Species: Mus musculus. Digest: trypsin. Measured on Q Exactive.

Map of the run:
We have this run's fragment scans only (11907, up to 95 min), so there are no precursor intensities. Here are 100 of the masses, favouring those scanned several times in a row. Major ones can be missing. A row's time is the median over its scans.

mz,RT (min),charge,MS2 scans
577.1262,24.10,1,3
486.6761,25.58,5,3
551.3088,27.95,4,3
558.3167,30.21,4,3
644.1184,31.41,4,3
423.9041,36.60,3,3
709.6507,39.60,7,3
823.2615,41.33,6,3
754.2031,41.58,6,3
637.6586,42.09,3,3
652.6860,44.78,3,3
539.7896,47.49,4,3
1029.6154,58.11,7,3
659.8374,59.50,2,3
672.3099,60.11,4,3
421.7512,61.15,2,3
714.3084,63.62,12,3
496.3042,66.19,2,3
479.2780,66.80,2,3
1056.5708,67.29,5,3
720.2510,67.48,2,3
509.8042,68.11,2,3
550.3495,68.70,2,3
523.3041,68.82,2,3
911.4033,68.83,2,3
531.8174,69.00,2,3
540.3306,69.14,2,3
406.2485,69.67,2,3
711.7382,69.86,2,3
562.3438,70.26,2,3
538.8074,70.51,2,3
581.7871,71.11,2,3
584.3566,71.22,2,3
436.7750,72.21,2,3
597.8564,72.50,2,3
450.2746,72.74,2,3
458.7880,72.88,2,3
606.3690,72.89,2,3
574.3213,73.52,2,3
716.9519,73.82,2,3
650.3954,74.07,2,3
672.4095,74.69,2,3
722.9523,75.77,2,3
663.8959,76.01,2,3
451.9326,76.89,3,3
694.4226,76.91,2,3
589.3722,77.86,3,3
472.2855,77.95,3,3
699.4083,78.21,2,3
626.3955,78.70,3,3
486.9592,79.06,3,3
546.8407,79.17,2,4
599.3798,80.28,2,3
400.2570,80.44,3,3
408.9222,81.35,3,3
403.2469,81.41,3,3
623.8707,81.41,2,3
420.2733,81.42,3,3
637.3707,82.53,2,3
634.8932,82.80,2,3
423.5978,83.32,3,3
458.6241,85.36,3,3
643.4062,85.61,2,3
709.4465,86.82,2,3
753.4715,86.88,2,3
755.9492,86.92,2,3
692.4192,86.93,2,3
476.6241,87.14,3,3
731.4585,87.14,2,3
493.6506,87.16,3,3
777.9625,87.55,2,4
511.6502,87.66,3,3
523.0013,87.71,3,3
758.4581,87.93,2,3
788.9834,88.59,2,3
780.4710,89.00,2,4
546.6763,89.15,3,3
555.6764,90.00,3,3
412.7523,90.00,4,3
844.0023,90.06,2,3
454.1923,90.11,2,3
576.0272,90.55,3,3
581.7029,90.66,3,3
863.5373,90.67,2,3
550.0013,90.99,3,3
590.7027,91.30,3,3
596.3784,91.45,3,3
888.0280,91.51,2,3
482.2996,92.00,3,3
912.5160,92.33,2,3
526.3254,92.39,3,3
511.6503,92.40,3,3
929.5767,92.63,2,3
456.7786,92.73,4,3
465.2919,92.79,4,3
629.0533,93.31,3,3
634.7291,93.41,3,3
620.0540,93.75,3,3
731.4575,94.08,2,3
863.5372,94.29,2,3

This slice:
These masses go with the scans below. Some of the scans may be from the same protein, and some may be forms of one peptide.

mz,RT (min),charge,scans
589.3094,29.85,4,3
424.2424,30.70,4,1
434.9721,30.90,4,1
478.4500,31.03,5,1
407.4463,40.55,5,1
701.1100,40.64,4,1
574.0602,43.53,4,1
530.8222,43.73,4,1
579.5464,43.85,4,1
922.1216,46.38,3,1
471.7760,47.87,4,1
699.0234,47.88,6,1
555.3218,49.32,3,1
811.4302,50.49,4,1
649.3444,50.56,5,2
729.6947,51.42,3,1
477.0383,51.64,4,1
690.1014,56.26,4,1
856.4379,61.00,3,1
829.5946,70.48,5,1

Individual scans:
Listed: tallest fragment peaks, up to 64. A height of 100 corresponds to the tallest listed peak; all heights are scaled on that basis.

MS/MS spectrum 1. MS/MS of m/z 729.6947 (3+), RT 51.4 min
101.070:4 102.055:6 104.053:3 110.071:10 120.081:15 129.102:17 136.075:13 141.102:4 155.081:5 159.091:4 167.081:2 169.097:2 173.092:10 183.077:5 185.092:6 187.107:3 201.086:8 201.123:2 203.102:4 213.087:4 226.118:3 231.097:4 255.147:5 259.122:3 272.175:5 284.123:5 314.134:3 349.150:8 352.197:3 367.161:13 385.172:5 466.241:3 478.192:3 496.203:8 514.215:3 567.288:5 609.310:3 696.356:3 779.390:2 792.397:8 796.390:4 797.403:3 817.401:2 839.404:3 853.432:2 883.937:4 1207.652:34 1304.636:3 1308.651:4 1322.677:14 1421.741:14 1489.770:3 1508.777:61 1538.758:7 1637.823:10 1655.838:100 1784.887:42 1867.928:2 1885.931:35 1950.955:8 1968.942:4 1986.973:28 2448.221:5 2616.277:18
Suggested sequence: EATTEFSVDARALTQTGGPHV, probability 99%
Peak assignments:
- immonium Q, 101.070
- a1, 102.055
- immonium H, 110.071
- immonium F, 120.081
- internal GP, 155.081
- internal SV-H2O, 169.097
- a2, 173.092
- b2-H2O, 183.077
- internal TT-H2O, 185.092
- internal SV, 187.107
- b2, 201.086
- internal TT, 203.102
- internal TE-H2O, 213.087
- internal TE, 231.097
- y2, 255.147
- b3-H2O, 284.123
- y3, 352.197
- b4-H2O, 385.172
- y5, 466.241
- b5-H2O, 514.215
- y6, 567.288
- y8, 796.390
- y17-H2O^2, 883.937
- y12, 1207.652
- y13, 1322.677
- y14, 1421.741
- y15, 1508.777
- y16-H2O, 1637.823
- y16, 1655.838
- y17, 1784.887
- y18-H2O, 1867.928
- y18, 1885.931
- y19, 1986.973

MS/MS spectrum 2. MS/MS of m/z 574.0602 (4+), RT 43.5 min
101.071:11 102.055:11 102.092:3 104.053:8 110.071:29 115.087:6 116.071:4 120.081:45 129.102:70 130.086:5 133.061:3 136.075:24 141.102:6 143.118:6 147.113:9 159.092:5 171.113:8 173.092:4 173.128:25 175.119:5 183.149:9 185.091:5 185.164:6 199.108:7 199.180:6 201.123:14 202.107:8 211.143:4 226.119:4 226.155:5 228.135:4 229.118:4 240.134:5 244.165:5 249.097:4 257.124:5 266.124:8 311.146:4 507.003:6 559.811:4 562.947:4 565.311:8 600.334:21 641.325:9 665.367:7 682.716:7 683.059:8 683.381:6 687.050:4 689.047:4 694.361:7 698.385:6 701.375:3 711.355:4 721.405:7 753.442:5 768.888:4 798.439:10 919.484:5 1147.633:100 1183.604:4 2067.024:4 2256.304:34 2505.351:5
Suggested sequence: HQPDGKYVVVTGITPTPLGEGK, probability 90%
Peak assignments:
- immonium Q, 101.071
- immonium E, 102.055
- immonium H, 110.071
- y1-H2O, 129.102
- y1-NH3, 130.086
- immonium Y, 136.075
- y1, 147.113
- b2-NH3, 249.097
- b2, 266.124
- b16^3, 565.311
- y6, 600.334
- b12^2, 641.325
- y7-H2O, 683.381
- y7, 701.375
- y8, 798.439

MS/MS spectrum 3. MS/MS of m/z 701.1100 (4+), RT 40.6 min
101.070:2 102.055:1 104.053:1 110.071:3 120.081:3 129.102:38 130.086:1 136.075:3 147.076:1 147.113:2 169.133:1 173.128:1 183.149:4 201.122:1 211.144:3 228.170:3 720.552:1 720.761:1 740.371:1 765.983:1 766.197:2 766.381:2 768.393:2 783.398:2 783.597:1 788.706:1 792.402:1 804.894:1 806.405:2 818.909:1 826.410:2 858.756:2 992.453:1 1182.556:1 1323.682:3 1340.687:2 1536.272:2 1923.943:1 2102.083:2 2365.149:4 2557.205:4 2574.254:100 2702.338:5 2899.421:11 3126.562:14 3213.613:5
Suggested sequence: VKPLLQVTRQEEEMQAKEEEMQK, probability 90%
Peak assignments:
- immonium Q, 101.070
- immonium E, 102.055
- immonium M, 104.053
- y1-H2O, 129.102
- y1-NH3, 130.086
- y1, 147.113
- internal VT-CO, 173.128
- internal VT, 201.122
- b2-NH3, 211.144
- b2, 228.170
- y19^3, 788.706
- y20^3, 826.410
- y21^3, 858.756
- y19^2, 1182.556
- y21-NH3, 2557.205
- y21, 2574.254
- y22, 2702.338

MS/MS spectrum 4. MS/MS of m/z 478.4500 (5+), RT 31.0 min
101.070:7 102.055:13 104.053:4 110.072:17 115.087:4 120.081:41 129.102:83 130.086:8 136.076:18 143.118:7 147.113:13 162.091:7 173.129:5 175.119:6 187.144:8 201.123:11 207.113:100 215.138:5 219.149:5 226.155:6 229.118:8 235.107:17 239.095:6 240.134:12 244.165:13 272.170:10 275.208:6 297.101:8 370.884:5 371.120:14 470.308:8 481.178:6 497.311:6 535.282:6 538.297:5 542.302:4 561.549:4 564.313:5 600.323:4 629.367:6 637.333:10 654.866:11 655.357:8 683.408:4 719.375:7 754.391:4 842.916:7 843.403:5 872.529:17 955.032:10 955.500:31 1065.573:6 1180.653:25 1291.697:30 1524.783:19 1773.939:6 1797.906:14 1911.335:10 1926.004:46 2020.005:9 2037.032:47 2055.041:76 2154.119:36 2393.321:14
Suggested sequence: SFVEKLC(+57.02)SEQGNHPKFQKPK, probability 99%
Peak assignments:
- immonium Q, 101.070
- immonium E, 102.055
- immonium H, 110.072
- immonium F, 120.081
- y1-H2O, 129.102
- y1-NH3, 130.086
- y1, 147.113
- internal VE-CO, 201.123
- a2, 207.113
- y2-H2O, 226.155
- internal VE, 229.118
- b2, 235.107
- y2, 244.165
- y11^2, 654.866
- y12^2, 719.375
- y13-NH3^2, 754.391
- y14^2, 842.916
- y7, 872.529
- y10, 1180.653
- y11-NH3, 1291.697
- y13, 1524.783
- y15, 1797.906
- y16, 1926.004
- y17-H2O, 2037.032
- y17, 2055.041
- y18, 2154.119

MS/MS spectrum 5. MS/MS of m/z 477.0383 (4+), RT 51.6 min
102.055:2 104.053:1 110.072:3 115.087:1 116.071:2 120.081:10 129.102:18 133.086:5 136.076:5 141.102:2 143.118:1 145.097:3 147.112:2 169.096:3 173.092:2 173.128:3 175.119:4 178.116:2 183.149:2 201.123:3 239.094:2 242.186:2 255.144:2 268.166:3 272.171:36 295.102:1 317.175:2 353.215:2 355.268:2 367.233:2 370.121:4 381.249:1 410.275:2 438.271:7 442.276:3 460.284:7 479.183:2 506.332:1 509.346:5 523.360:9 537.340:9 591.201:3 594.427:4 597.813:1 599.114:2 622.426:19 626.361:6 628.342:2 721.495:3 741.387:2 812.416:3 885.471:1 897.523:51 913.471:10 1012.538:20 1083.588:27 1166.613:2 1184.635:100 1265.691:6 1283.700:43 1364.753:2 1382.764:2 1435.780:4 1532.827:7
Suggested sequence: LKLPAVVTADLRLNEPR, probability 99%
Peak assignments:
- immonium E, 102.055
- internal PA-CO, 141.102
- internal TA-CO, 145.097
- internal PA, 169.096
- internal TA, 173.092
- internal VT-CO, 173.128
- y1, 175.119
- internal VT, 201.123
- b2, 242.186
- y2-NH3, 255.144
- internal PAV, 268.166
- y2, 272.171
- b3, 355.268
- internal PAVV, 367.233
- internal LPAV, 381.249
- internal KLPA, 410.275
- b5-NH3, 506.332
- b5, 523.360
- b6, 622.426
- y5, 628.342
- b7, 721.495
- y7, 897.523
- y9, 1083.588
- y10-H2O, 1166.613
- y10, 1184.635
- y11-H2O, 1265.691
- y11, 1283.700
- y12-H2O, 1364.753
- y12, 1382.764

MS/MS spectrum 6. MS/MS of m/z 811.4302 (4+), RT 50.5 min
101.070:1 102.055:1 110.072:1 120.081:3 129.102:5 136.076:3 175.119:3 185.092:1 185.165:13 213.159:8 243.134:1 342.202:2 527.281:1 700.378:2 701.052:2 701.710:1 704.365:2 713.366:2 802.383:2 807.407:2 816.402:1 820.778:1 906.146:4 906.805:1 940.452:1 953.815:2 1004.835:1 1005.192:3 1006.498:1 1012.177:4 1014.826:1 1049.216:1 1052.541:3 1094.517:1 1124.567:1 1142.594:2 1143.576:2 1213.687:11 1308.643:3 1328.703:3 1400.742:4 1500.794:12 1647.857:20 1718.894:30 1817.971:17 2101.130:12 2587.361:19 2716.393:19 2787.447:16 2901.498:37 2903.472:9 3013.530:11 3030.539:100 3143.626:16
Suggested sequence: VLENAEGARTTPSVVAFTADGERLVGMPAKR, probability 99%
Peak assignments:
- immonium E, 102.055
- immonium F, 120.081
- y1, 175.119
- internal PS, 185.092
- a2, 185.165
- b2, 213.159
- internal LE, 243.134
- b3, 342.202
- b5, 527.281
- y13^2, 700.378
- y20^3, 701.052
- b14-H2O^2, 704.365
- b14^2, 713.366
- y26^3, 906.146
- b20-H2O^2, 1006.498
- b11-H2O, 1124.567
- b11, 1142.594
- y11, 1213.687
- b13-H2O, 1308.643
- y12, 1328.703
- y14, 1500.794
- y15, 1647.857
- y16, 1718.894
- y17, 1817.971
- y20, 2101.130
- y25, 2587.361
- y26, 2716.393
- y27, 2787.447
- y28, 2901.498
- y29-NH3, 3013.530
- y29, 3030.539
- y30, 3143.626

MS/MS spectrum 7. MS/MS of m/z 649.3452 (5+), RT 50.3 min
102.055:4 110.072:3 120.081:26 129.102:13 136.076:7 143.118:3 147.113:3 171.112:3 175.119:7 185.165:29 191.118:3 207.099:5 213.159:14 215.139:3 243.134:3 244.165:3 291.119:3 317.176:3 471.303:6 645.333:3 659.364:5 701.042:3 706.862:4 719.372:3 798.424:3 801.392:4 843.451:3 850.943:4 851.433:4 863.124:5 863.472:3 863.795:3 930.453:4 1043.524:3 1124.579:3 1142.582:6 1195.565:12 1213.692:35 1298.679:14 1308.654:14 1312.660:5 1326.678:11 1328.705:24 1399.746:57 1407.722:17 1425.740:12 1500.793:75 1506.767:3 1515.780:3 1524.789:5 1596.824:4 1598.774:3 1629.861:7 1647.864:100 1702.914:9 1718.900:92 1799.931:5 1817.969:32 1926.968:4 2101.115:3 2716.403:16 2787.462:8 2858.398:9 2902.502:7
The same neutral mass as scan 6, in a different charge state and at about the same time. Shared peaks include that scan's y14, y15, y16, y17, y20, y20^3, y26 and y27.
Suggested sequence: VLENAEGARTTPSVVAFTADGERLVGMPAKR, probability 99%
Peak assignments:
- immonium E, 102.055
- immonium F, 120.081
- internal VA-CO, 143.118
- internal VA, 171.112
- y1, 175.119
- a2, 185.165
- b2, 213.159
- internal LE-CO, 215.139
- internal LE, 243.134
- y4, 471.303
- y6, 659.364
- y20^3, 701.042
- b16^2, 798.424
- y16-H2O^2, 850.943
- y16-NH3^2, 851.433
- y25^3, 863.124
- b11-H2O, 1124.579
- b11, 1142.582
- y11, 1213.692
- b13-H2O, 1308.654
- b26-NH3^2, 1312.660
- b13, 1326.678
- y12, 1328.705
- y13, 1399.746
- b14-H2O, 1407.722
- b14, 1425.740
- y14, 1500.793
- b15-H2O, 1506.767
- y29^2, 1515.780
- b15, 1524.789
- y15-H2O, 1629.861
- y15, 1647.864
- y16, 1718.900
- y17-H2O, 1799.931
- y17, 1817.969
- y20, 2101.115
- y26, 2716.403
- y27, 2787.462

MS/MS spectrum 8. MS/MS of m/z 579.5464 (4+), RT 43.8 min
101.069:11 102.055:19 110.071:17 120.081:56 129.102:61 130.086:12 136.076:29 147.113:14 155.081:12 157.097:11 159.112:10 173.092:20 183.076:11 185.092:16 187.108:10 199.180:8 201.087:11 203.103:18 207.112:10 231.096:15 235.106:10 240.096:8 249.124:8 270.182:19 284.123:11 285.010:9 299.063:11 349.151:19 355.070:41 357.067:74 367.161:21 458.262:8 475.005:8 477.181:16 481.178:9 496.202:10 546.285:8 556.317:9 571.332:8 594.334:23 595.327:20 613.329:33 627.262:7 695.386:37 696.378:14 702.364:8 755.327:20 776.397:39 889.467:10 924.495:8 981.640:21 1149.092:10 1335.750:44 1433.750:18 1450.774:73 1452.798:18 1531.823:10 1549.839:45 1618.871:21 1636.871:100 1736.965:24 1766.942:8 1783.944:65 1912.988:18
Compared with scan 1, this peptide measures about 128.09 Da heavier. Recurring here: that scan's b2. Shifted by that mass: scan 1's y5 to 594.334 (y6 here), y6 to 695.386 (y7 here), y8 to 924.495 (y9 here), y12 to 1335.750 (y13 here), y13 to 1450.774 (y14 here).
Suggested sequence: EATTEFSVDARALTQTGGPHVK, probability 99%
Peak assignments:
- a1, 102.055
- immonium H, 110.071
- immonium F, 120.081
- y1-H2O, 129.102
- y1-NH3, 130.086
- y1, 147.113
- internal GP, 155.081
- internal SV-CO, 159.112
- a2, 173.092
- b2-H2O, 183.076
- internal TT-H2O, 185.092
- internal SV, 187.108
- b2, 201.087
- internal TT, 203.103
- internal FS-CO, 207.112
- internal TE, 231.096
- internal FS, 235.106
- b3-H2O, 284.123
- y6, 594.334
- y17^3, 595.327
- y7, 695.386
- y9, 924.495
- y13, 1335.750
- y14-NH3, 1433.750
- y14, 1450.774
- y15-H2O, 1531.823
- y15, 1549.839
- y16-H2O, 1618.871
- y16, 1636.871
- y17, 1783.944
- y18, 1912.988

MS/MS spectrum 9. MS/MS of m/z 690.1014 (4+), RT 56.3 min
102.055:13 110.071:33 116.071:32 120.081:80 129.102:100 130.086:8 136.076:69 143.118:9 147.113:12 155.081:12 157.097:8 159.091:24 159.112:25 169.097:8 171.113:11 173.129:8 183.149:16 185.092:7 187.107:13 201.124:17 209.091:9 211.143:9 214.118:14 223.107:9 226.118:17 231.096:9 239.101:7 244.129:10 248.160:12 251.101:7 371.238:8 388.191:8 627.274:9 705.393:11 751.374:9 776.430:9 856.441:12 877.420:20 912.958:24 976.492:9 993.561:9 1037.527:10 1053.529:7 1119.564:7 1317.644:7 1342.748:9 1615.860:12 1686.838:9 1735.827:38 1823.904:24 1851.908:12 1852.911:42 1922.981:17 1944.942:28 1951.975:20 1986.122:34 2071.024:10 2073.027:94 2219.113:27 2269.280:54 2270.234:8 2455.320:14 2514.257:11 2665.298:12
Suggested sequence: DKTEFSIIHYAGKVDYNASAWLTK, probability 90%
Peak assignments:
- immonium E, 102.055
- immonium H, 110.071
- y2-NH3^2, 116.071
- immonium F, 120.081
- y1-H2O, 129.102
- y1-NH3, 130.086
- immonium Y, 136.076
- y1, 147.113
- immonium W, 159.091
- b2-H2O, 226.118
- b2, 244.129
- y2, 248.160
- y6, 705.393
- y7, 776.430
- y9, 1053.529
- y15, 1686.838
- y16, 1823.904
- y22, 2514.257

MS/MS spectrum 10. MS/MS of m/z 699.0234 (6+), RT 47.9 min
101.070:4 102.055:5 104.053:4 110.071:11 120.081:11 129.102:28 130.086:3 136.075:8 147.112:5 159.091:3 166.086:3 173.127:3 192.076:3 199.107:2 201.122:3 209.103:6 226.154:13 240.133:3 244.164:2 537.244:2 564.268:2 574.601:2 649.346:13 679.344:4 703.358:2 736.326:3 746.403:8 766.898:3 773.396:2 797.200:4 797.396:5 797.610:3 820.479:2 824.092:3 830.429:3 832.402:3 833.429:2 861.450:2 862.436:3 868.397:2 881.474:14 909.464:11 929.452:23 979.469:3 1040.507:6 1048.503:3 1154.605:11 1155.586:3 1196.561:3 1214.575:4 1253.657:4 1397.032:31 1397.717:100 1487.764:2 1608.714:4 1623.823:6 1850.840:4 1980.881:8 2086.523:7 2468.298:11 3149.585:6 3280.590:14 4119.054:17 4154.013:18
Suggested sequence: AHGRINPYMSSPC(+57.02)HIEMILTEKEQIVPKPEEEVAQK, probability 90%
Peak assignments:
- immonium Q, 101.070
- immonium E, 102.055
- immonium M, 104.053
- immonium H, 110.071
- y1-H2O, 129.102
- y1-NH3, 130.086
- immonium Y, 136.075
- y1, 147.112
- b2, 209.103
- b10^2, 564.268
- b15^3, 574.601
- b6, 649.346
- y6, 703.358
- b13^2, 736.326
- b7, 746.403
- y7, 832.402
- a8, 881.474
- b8, 909.464
- y8, 929.452
- b25^3, 979.469
- b9, 1040.507
- y10, 1154.605
- b11-H2O, 1196.561
- b11, 1214.575
- y11, 1253.657
- prec^3, 1397.032
- b14, 1608.714
- b16, 1850.840
- y21, 2468.298
- y27, 3149.585
- y28, 3280.590

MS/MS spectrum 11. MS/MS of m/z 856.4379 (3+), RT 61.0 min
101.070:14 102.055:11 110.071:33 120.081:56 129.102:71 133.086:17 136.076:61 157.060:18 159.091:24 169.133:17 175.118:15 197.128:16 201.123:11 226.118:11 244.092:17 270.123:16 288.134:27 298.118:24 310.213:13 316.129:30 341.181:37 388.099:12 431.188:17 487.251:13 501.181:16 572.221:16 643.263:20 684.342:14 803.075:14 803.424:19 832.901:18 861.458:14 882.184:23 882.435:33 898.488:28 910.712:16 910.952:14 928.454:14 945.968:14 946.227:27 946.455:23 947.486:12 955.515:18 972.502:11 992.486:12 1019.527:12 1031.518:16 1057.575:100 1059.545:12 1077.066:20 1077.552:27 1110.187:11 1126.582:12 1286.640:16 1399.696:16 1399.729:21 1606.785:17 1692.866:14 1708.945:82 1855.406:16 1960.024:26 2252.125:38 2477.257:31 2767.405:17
Suggested sequence: EWVDQNSPVLLNDPVLC(+57.02)DVAKR, probability 99%
Peak assignments:
- immonium Q, 101.070
- a1, 102.055
- immonium W, 159.091
- y1, 175.118
- a2, 288.134
- b2-H2O, 298.118
- internal PVL, 310.213
- b2, 316.129
- y7, 861.458
- y16^2, 898.488
- y17^2, 955.515
- y18^2, 1019.527
- y9, 1057.575
- y19^2, 1077.066
- y20^2, 1126.582
- y11, 1286.640
- y12, 1399.729
- y15, 1708.945

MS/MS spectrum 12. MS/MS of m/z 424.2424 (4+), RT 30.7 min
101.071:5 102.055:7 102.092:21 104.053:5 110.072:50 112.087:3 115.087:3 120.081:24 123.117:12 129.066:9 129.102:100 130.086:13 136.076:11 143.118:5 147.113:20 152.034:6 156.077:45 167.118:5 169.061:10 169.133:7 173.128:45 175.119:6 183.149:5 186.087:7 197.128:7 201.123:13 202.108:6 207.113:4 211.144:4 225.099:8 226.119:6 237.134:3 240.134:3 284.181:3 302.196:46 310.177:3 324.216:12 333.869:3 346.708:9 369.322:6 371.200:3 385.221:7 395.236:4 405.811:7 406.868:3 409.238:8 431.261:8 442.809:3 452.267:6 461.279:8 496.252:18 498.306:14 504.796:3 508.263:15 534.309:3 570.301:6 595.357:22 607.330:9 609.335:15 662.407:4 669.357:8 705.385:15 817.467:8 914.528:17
Suggested sequence: GQDIRIPPPLVHSKH, probability 99%
Peak assignments:
- immonium Q, 101.071
- immonium H, 110.072
- immonium R-NH3, 112.087
- y1, 156.077
- b2-NH3, 169.061
- b2, 186.087
- y3, 371.200
- internal DIR, 385.221
- y7^2, 409.238
- internal DIRI, 498.306
- y4, 508.263
- b5, 570.301
- y5, 607.330
- y7, 817.467
- y8, 914.528

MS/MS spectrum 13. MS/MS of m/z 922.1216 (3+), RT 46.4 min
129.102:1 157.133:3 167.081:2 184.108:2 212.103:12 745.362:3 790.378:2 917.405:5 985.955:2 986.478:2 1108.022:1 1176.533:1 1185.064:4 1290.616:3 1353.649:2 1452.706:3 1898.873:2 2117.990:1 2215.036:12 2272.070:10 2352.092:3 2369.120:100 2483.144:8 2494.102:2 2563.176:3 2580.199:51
Suggested sequence: AIPNPGPFANEREIQNVGDQAQENR, probability 90%
Peak assignments:
- a2, 157.133
- internal PN-CO, 184.108
- internal PN, 212.103
- y6, 745.362
- y8, 917.405
- y17^2, 985.955
- y19^2, 1108.022
- y21-NH3^2, 1176.533
- y21^2, 1185.064
- y23^2, 1290.616
- y12-H2O, 1353.649
- y18, 2117.990
- y19, 2215.036
- y20, 2272.070
- y21-NH3, 2352.092
- y21, 2369.120
- y22, 2483.144
- y23-NH3, 2563.176
- y23, 2580.199

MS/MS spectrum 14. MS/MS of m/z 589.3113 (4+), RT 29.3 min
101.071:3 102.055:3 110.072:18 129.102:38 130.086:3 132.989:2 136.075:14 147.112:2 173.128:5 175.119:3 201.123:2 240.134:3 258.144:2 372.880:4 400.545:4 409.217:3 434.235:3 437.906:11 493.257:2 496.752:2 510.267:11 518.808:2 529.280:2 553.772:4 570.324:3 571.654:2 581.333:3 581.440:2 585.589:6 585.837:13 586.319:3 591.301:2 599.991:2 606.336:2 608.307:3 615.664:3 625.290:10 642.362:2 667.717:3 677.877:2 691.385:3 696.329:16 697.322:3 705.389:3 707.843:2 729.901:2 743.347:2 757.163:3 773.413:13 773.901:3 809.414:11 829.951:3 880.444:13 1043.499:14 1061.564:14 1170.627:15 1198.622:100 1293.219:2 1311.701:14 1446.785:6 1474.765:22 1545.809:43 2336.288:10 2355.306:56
Suggested sequence: GKKRHEMPPHIYAIADTAYR, probability 98%
Peak assignments:
- immonium E, 102.055
- immonium H, 110.072
- immonium Y, 136.075
- y1, 175.119
- y3, 409.217
- b7^2, 434.235
- b11^3, 437.906
- y4, 510.267
- b10-NH3^2, 591.301
- b16^3, 615.664
- y5, 625.290
- y6, 696.329
- b13^2, 773.413
- y7, 809.414
- b14^2, 829.951
- y8, 880.444
- y9, 1043.499
- b9, 1061.564
- a10, 1170.627
- b10, 1198.622
- b11, 1311.701
- b12, 1474.765
- b13, 1545.809

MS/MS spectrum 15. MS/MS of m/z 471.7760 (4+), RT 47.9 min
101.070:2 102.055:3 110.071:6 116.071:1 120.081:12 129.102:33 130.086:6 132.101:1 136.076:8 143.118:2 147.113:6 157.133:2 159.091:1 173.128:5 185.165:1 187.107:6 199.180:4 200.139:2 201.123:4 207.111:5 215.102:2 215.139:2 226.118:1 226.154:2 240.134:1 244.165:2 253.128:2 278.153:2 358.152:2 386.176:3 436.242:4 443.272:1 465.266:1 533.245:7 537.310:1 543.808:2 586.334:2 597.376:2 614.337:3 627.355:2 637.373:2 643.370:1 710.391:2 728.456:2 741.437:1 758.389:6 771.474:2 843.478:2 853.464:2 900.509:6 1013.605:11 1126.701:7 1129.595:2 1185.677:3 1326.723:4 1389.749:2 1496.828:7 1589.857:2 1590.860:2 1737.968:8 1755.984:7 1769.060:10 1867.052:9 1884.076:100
Suggested sequence: DNRFPKILENLRLQK, probability 99%
Peak assignments:
- immonium Q, 101.070
- immonium E, 102.055
- immonium F, 120.081
- y1-H2O, 129.102
- y1-NH3, 130.086
- y1, 147.113
- b3, 386.176
- b7^2, 436.242
- b4, 533.245
- b13^3, 537.310
- y12-NH3^2, 741.437
- b6, 758.389
- y6, 771.474
- b7-H2O, 853.464
- y8, 1013.605
- y9, 1126.701
- b12, 1496.828
- b14, 1737.968
- y14, 1769.060
- prec, 1884.076

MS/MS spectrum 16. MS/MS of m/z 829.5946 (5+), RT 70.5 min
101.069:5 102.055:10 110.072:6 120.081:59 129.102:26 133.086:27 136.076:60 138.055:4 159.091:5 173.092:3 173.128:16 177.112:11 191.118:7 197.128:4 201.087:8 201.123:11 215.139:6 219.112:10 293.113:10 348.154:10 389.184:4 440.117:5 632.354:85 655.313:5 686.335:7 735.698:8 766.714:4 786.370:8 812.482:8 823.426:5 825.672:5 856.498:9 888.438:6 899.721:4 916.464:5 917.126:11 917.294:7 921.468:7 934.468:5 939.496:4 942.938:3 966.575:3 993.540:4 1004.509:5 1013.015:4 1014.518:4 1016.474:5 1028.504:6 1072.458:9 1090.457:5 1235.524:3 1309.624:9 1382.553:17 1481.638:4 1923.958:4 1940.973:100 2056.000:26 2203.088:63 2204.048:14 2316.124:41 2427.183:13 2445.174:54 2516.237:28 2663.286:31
Suggested sequence: TVGMVAGDEETYEVFAELFDPVIQERHNGYDPRTMK, probability 90%
Peak assignments:
- immonium Q, 101.069
- immonium E, 102.055
- immonium H, 110.072
- immonium F, 120.081
- y1-H2O, 129.102
- immonium Y, 136.076
- internal AE-CO, 173.092
- a2, 173.128
- internal FA-CO, 191.118
- internal PV, 197.128
- internal AE, 201.087
- b2, 201.123
- internal FA, 219.112
- internal YE, 293.113
- internal FAE, 348.154
- b4, 389.184
- y5, 632.354
- y22^3, 888.438
- y23^3, 921.468
- y17^2, 1028.504
- b11-H2O, 1072.458
- b11, 1090.457
- b12-H2O, 1235.524
- b13, 1382.553
- b14, 1481.638
- y16-NH3, 1923.958
- y16, 1940.973
- y17, 2056.000
- y18, 2203.088
- y19, 2316.124
- y20-H2O, 2427.183
- y20, 2445.174
- y21, 2516.237
- y22, 2663.286

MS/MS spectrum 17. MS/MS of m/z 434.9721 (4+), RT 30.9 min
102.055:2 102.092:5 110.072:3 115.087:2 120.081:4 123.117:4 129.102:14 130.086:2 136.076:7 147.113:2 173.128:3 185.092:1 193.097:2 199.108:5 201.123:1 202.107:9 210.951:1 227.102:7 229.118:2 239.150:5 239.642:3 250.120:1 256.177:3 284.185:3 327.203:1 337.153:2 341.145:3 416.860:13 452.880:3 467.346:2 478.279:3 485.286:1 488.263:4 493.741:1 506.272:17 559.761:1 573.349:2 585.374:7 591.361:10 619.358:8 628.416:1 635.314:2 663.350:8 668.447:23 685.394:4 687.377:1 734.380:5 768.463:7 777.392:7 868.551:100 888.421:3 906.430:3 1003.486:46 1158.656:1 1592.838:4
Suggested sequence: VRYSLDPENPTKSCK, probability 99%
Peak assignments:
- immonium E, 102.055
- b2-NH3^2, 120.081
- y1-H2O, 129.102
- y1-NH3, 130.086
- immonium Y, 136.076
- y1, 147.113
- b2-NH3, 239.150
- y2, 250.120
- b2, 256.177
- internal PTK, 327.203
- y3, 337.153
- internal PEN, 341.145
- a4, 478.279
- b4-H2O, 488.263
- b4, 506.272
- y10^2, 559.761
- a5, 591.361
- b5, 619.358
- y6, 663.350
- b6, 734.380
- y7, 777.392
- y8-H2O, 888.421
- y8, 906.430
- y9, 1003.486

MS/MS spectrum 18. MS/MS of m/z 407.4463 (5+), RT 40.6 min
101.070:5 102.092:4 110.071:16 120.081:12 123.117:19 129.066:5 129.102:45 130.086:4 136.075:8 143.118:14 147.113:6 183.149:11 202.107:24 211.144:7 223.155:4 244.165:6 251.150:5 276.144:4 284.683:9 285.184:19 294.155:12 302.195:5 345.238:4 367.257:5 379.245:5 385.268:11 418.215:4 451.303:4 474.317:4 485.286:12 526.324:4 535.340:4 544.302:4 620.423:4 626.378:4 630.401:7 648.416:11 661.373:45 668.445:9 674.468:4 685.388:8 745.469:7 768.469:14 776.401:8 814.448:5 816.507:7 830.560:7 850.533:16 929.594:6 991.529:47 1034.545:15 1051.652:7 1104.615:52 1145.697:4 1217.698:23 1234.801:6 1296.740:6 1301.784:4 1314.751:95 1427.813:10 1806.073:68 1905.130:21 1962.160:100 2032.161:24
Suggested sequence: AGVHIKLPLLSKDNRFPK, probability 99%
Peak assignments:
- a2, 101.070
- immonium H, 110.071
- immonium F, 120.081
- b2, 129.066
- y1-H2O, 129.102
- y1-NH3, 130.086
- y1, 147.113
- internal LP-CO, 183.149
- internal LP, 211.144
- internal HI-CO, 223.155
- y2, 244.165
- internal HI, 251.150
- internal GVH, 294.155
- internal HIK, 379.245
- y9-NH3^2, 544.302
- y5, 661.373
- y6, 776.401
- b8, 816.507
- b9, 929.594
- y8, 991.529
- y9, 1104.615
- y10, 1217.698
- y11-H2O, 1296.740
- y11, 1314.751
- y15, 1806.073
- y16, 1905.130
- y17, 1962.160

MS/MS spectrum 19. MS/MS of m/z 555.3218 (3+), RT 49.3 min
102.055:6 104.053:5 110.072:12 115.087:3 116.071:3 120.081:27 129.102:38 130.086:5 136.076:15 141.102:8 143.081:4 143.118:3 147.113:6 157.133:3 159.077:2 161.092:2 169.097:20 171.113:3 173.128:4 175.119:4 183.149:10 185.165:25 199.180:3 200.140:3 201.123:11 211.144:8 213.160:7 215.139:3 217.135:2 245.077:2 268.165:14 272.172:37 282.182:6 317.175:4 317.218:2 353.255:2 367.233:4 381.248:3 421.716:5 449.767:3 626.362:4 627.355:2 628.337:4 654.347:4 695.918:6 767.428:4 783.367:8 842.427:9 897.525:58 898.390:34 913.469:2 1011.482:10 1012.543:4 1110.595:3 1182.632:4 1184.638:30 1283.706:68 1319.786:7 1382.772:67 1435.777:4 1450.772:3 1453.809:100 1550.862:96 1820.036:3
Relative to scan 5, the neutral mass is about 241.18 Da lighter. Shared peaks include scan 5's y1, y2, y5, y7, y10, y11 and y12. Moved by the same mass: scan 5's b5 to 282.182 (b3 here), b6 to 381.248 (b4 here).
Suggested sequence: LPAVVTADLRLNEPR, probability 99%
Peak assignments:
- immonium E, 102.055
- internal PA-CO, 141.102
- internal AV-CO, 143.118
- internal PA, 169.097
- internal AV, 171.113
- internal VT-CO, 173.128
- y1, 175.119
- a2, 183.149
- internal VT, 201.123
- b2, 211.144
- internal PAV, 268.165
- y2, 272.172
- b3, 282.182
- a4, 353.255
- internal PAVV, 367.233
- b4, 381.248
- y5, 628.337
- b8, 767.428
- y7, 897.525
- y8, 1012.543
- y10, 1184.638
- y11, 1283.706
- y12, 1382.772
- y13, 1453.809
- y14, 1550.862

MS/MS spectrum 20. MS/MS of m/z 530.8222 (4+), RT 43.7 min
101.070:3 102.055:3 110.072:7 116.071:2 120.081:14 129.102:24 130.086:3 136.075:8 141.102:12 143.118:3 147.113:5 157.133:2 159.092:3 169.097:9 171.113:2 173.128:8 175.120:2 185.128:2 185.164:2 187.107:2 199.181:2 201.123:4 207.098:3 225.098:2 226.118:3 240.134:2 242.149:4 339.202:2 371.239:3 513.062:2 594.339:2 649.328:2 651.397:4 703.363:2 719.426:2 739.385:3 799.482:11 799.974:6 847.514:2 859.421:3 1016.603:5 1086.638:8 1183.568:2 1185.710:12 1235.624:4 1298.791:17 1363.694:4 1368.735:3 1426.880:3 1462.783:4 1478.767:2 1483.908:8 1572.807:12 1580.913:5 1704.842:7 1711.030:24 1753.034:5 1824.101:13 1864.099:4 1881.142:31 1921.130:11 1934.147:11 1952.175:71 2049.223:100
Suggested sequence: APAGILNGKLVSAQIRDRLK, probability 99%
Peak assignments:
- immonium Q, 101.070
- y1-H2O, 129.102
- y1-NH3, 130.086
- a2, 141.102
- internal GI-CO, 143.118
- y1, 147.113
- b2, 169.097
- internal GI, 171.113
- internal VS, 187.107
- internal PAG, 226.118
- b3, 240.134
- internal QI, 242.149
- internal PAGI, 339.202
- y19^4, 513.062
- y18^3, 651.397
- y14^2, 799.482
- y15-NH3^2, 847.514
- y19-NH3^2, 1016.603
- y9, 1086.638
- y10, 1185.710
- y11, 1298.791
- y12, 1426.880
- y13, 1483.908
- y14-NH3, 1580.913
- y15, 1711.030
- y16, 1824.101
- y17-NH3, 1864.099
- y17, 1881.142
- y18-H2O, 1934.147
- y18, 1952.175
- y19, 2049.223

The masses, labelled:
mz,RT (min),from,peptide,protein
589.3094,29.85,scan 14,GKKRHEMPPHIYAIADTAYR,Myh11
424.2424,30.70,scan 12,GQDIRIPPPLVHSKH,Ckmt1
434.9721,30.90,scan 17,VRYSLDPENPTKSCK,Rpl17
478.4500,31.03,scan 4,SFVEKLC(+57.02)SEQGNHPKFQKPK,Myh11
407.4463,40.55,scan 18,AGVHIKLPLLSKDNRFPK,Ckmt1
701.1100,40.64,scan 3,VKPLLQVTRQEEEMQAKEEEMQK,Myh11
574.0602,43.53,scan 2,HQPDGKYVVVTGITPTPLGEGK,Mthfd1
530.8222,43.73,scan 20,APAGILNGKLVSAQIRDRLK,Mthfd1
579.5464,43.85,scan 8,EATTEFSVDARALTQTGGPHVK,Flna
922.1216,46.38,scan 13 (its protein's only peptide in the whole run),AIPNPGPFANEREIQNVGDQAQENR,Pigr (rests on one peptide)
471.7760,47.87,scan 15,DNRFPKILENLRLQK,Ckmt1
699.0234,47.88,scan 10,AHGRINPYMSSPC(+57.02)HIEMILTEKEQIVPKPEEEVAQK,Rpl17
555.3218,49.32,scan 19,LPAVVTADLRLNEPR,Etfb
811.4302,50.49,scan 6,VLENAEGARTTPSVVAFTADGERLVGMPAKR,Hspa9
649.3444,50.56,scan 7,VLENAEGARTTPSVVAFTADGERLVGMPAKR,Hspa9
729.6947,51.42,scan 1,EATTEFSVDARALTQTGGPHV,Flna
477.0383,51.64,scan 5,LKLPAVVTADLRLNEPR,Etfb
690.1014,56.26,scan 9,DKTEFSIIHYAGKVDYNASAWLTK,Myh11
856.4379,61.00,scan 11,EWVDQNSPVLLNDPVLC(+57.02)DVAKR,Akr1c12
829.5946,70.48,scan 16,TVGMVAGDEETYEVFAELFDPVIQERHNGYDPRTMK,Ckmt1

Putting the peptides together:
- Scans 1 and 8: 2 peptides of Filamin-A (Flna, Q8BTM8). These scans cover residues 1273-1294 of its 2647 residues.
- Scans 2 and 20: 2 peptides of C-1-tetrahydrofolate synthase, cytoplasmic (Mthfd1, Q922D8). These scans cover residues 2-21 and 365-386 of its 935 residues.
- Scans 3, 4, 9 and 14: 4 peptides of Myosin-11 (Myh11, O08638). These scans cover residues 144-163, 548-567, 571-594 and 841-863 of its 1972 residues.
- Scans 5 and 19: 2 peptides of Electron transfer flavoprotein subunit beta (Etfb, Q9DCW4). These scans cover residues 175-191 of its 255 residues.
- Scans 10 and 17: 2 peptides of Large ribosomal subunit protein uL22 (Rpl17, Q9CPR4). These scans cover residues 2-16 and 132-167 of its 184 residues.
- Scans 12, 15, 16 and 18: 4 peptides of Creatine kinase U-type, mitochondrial (Ckmt1, P30275). These scans cover residues 105-140, 327-353 and 404-418 of its 418 residues.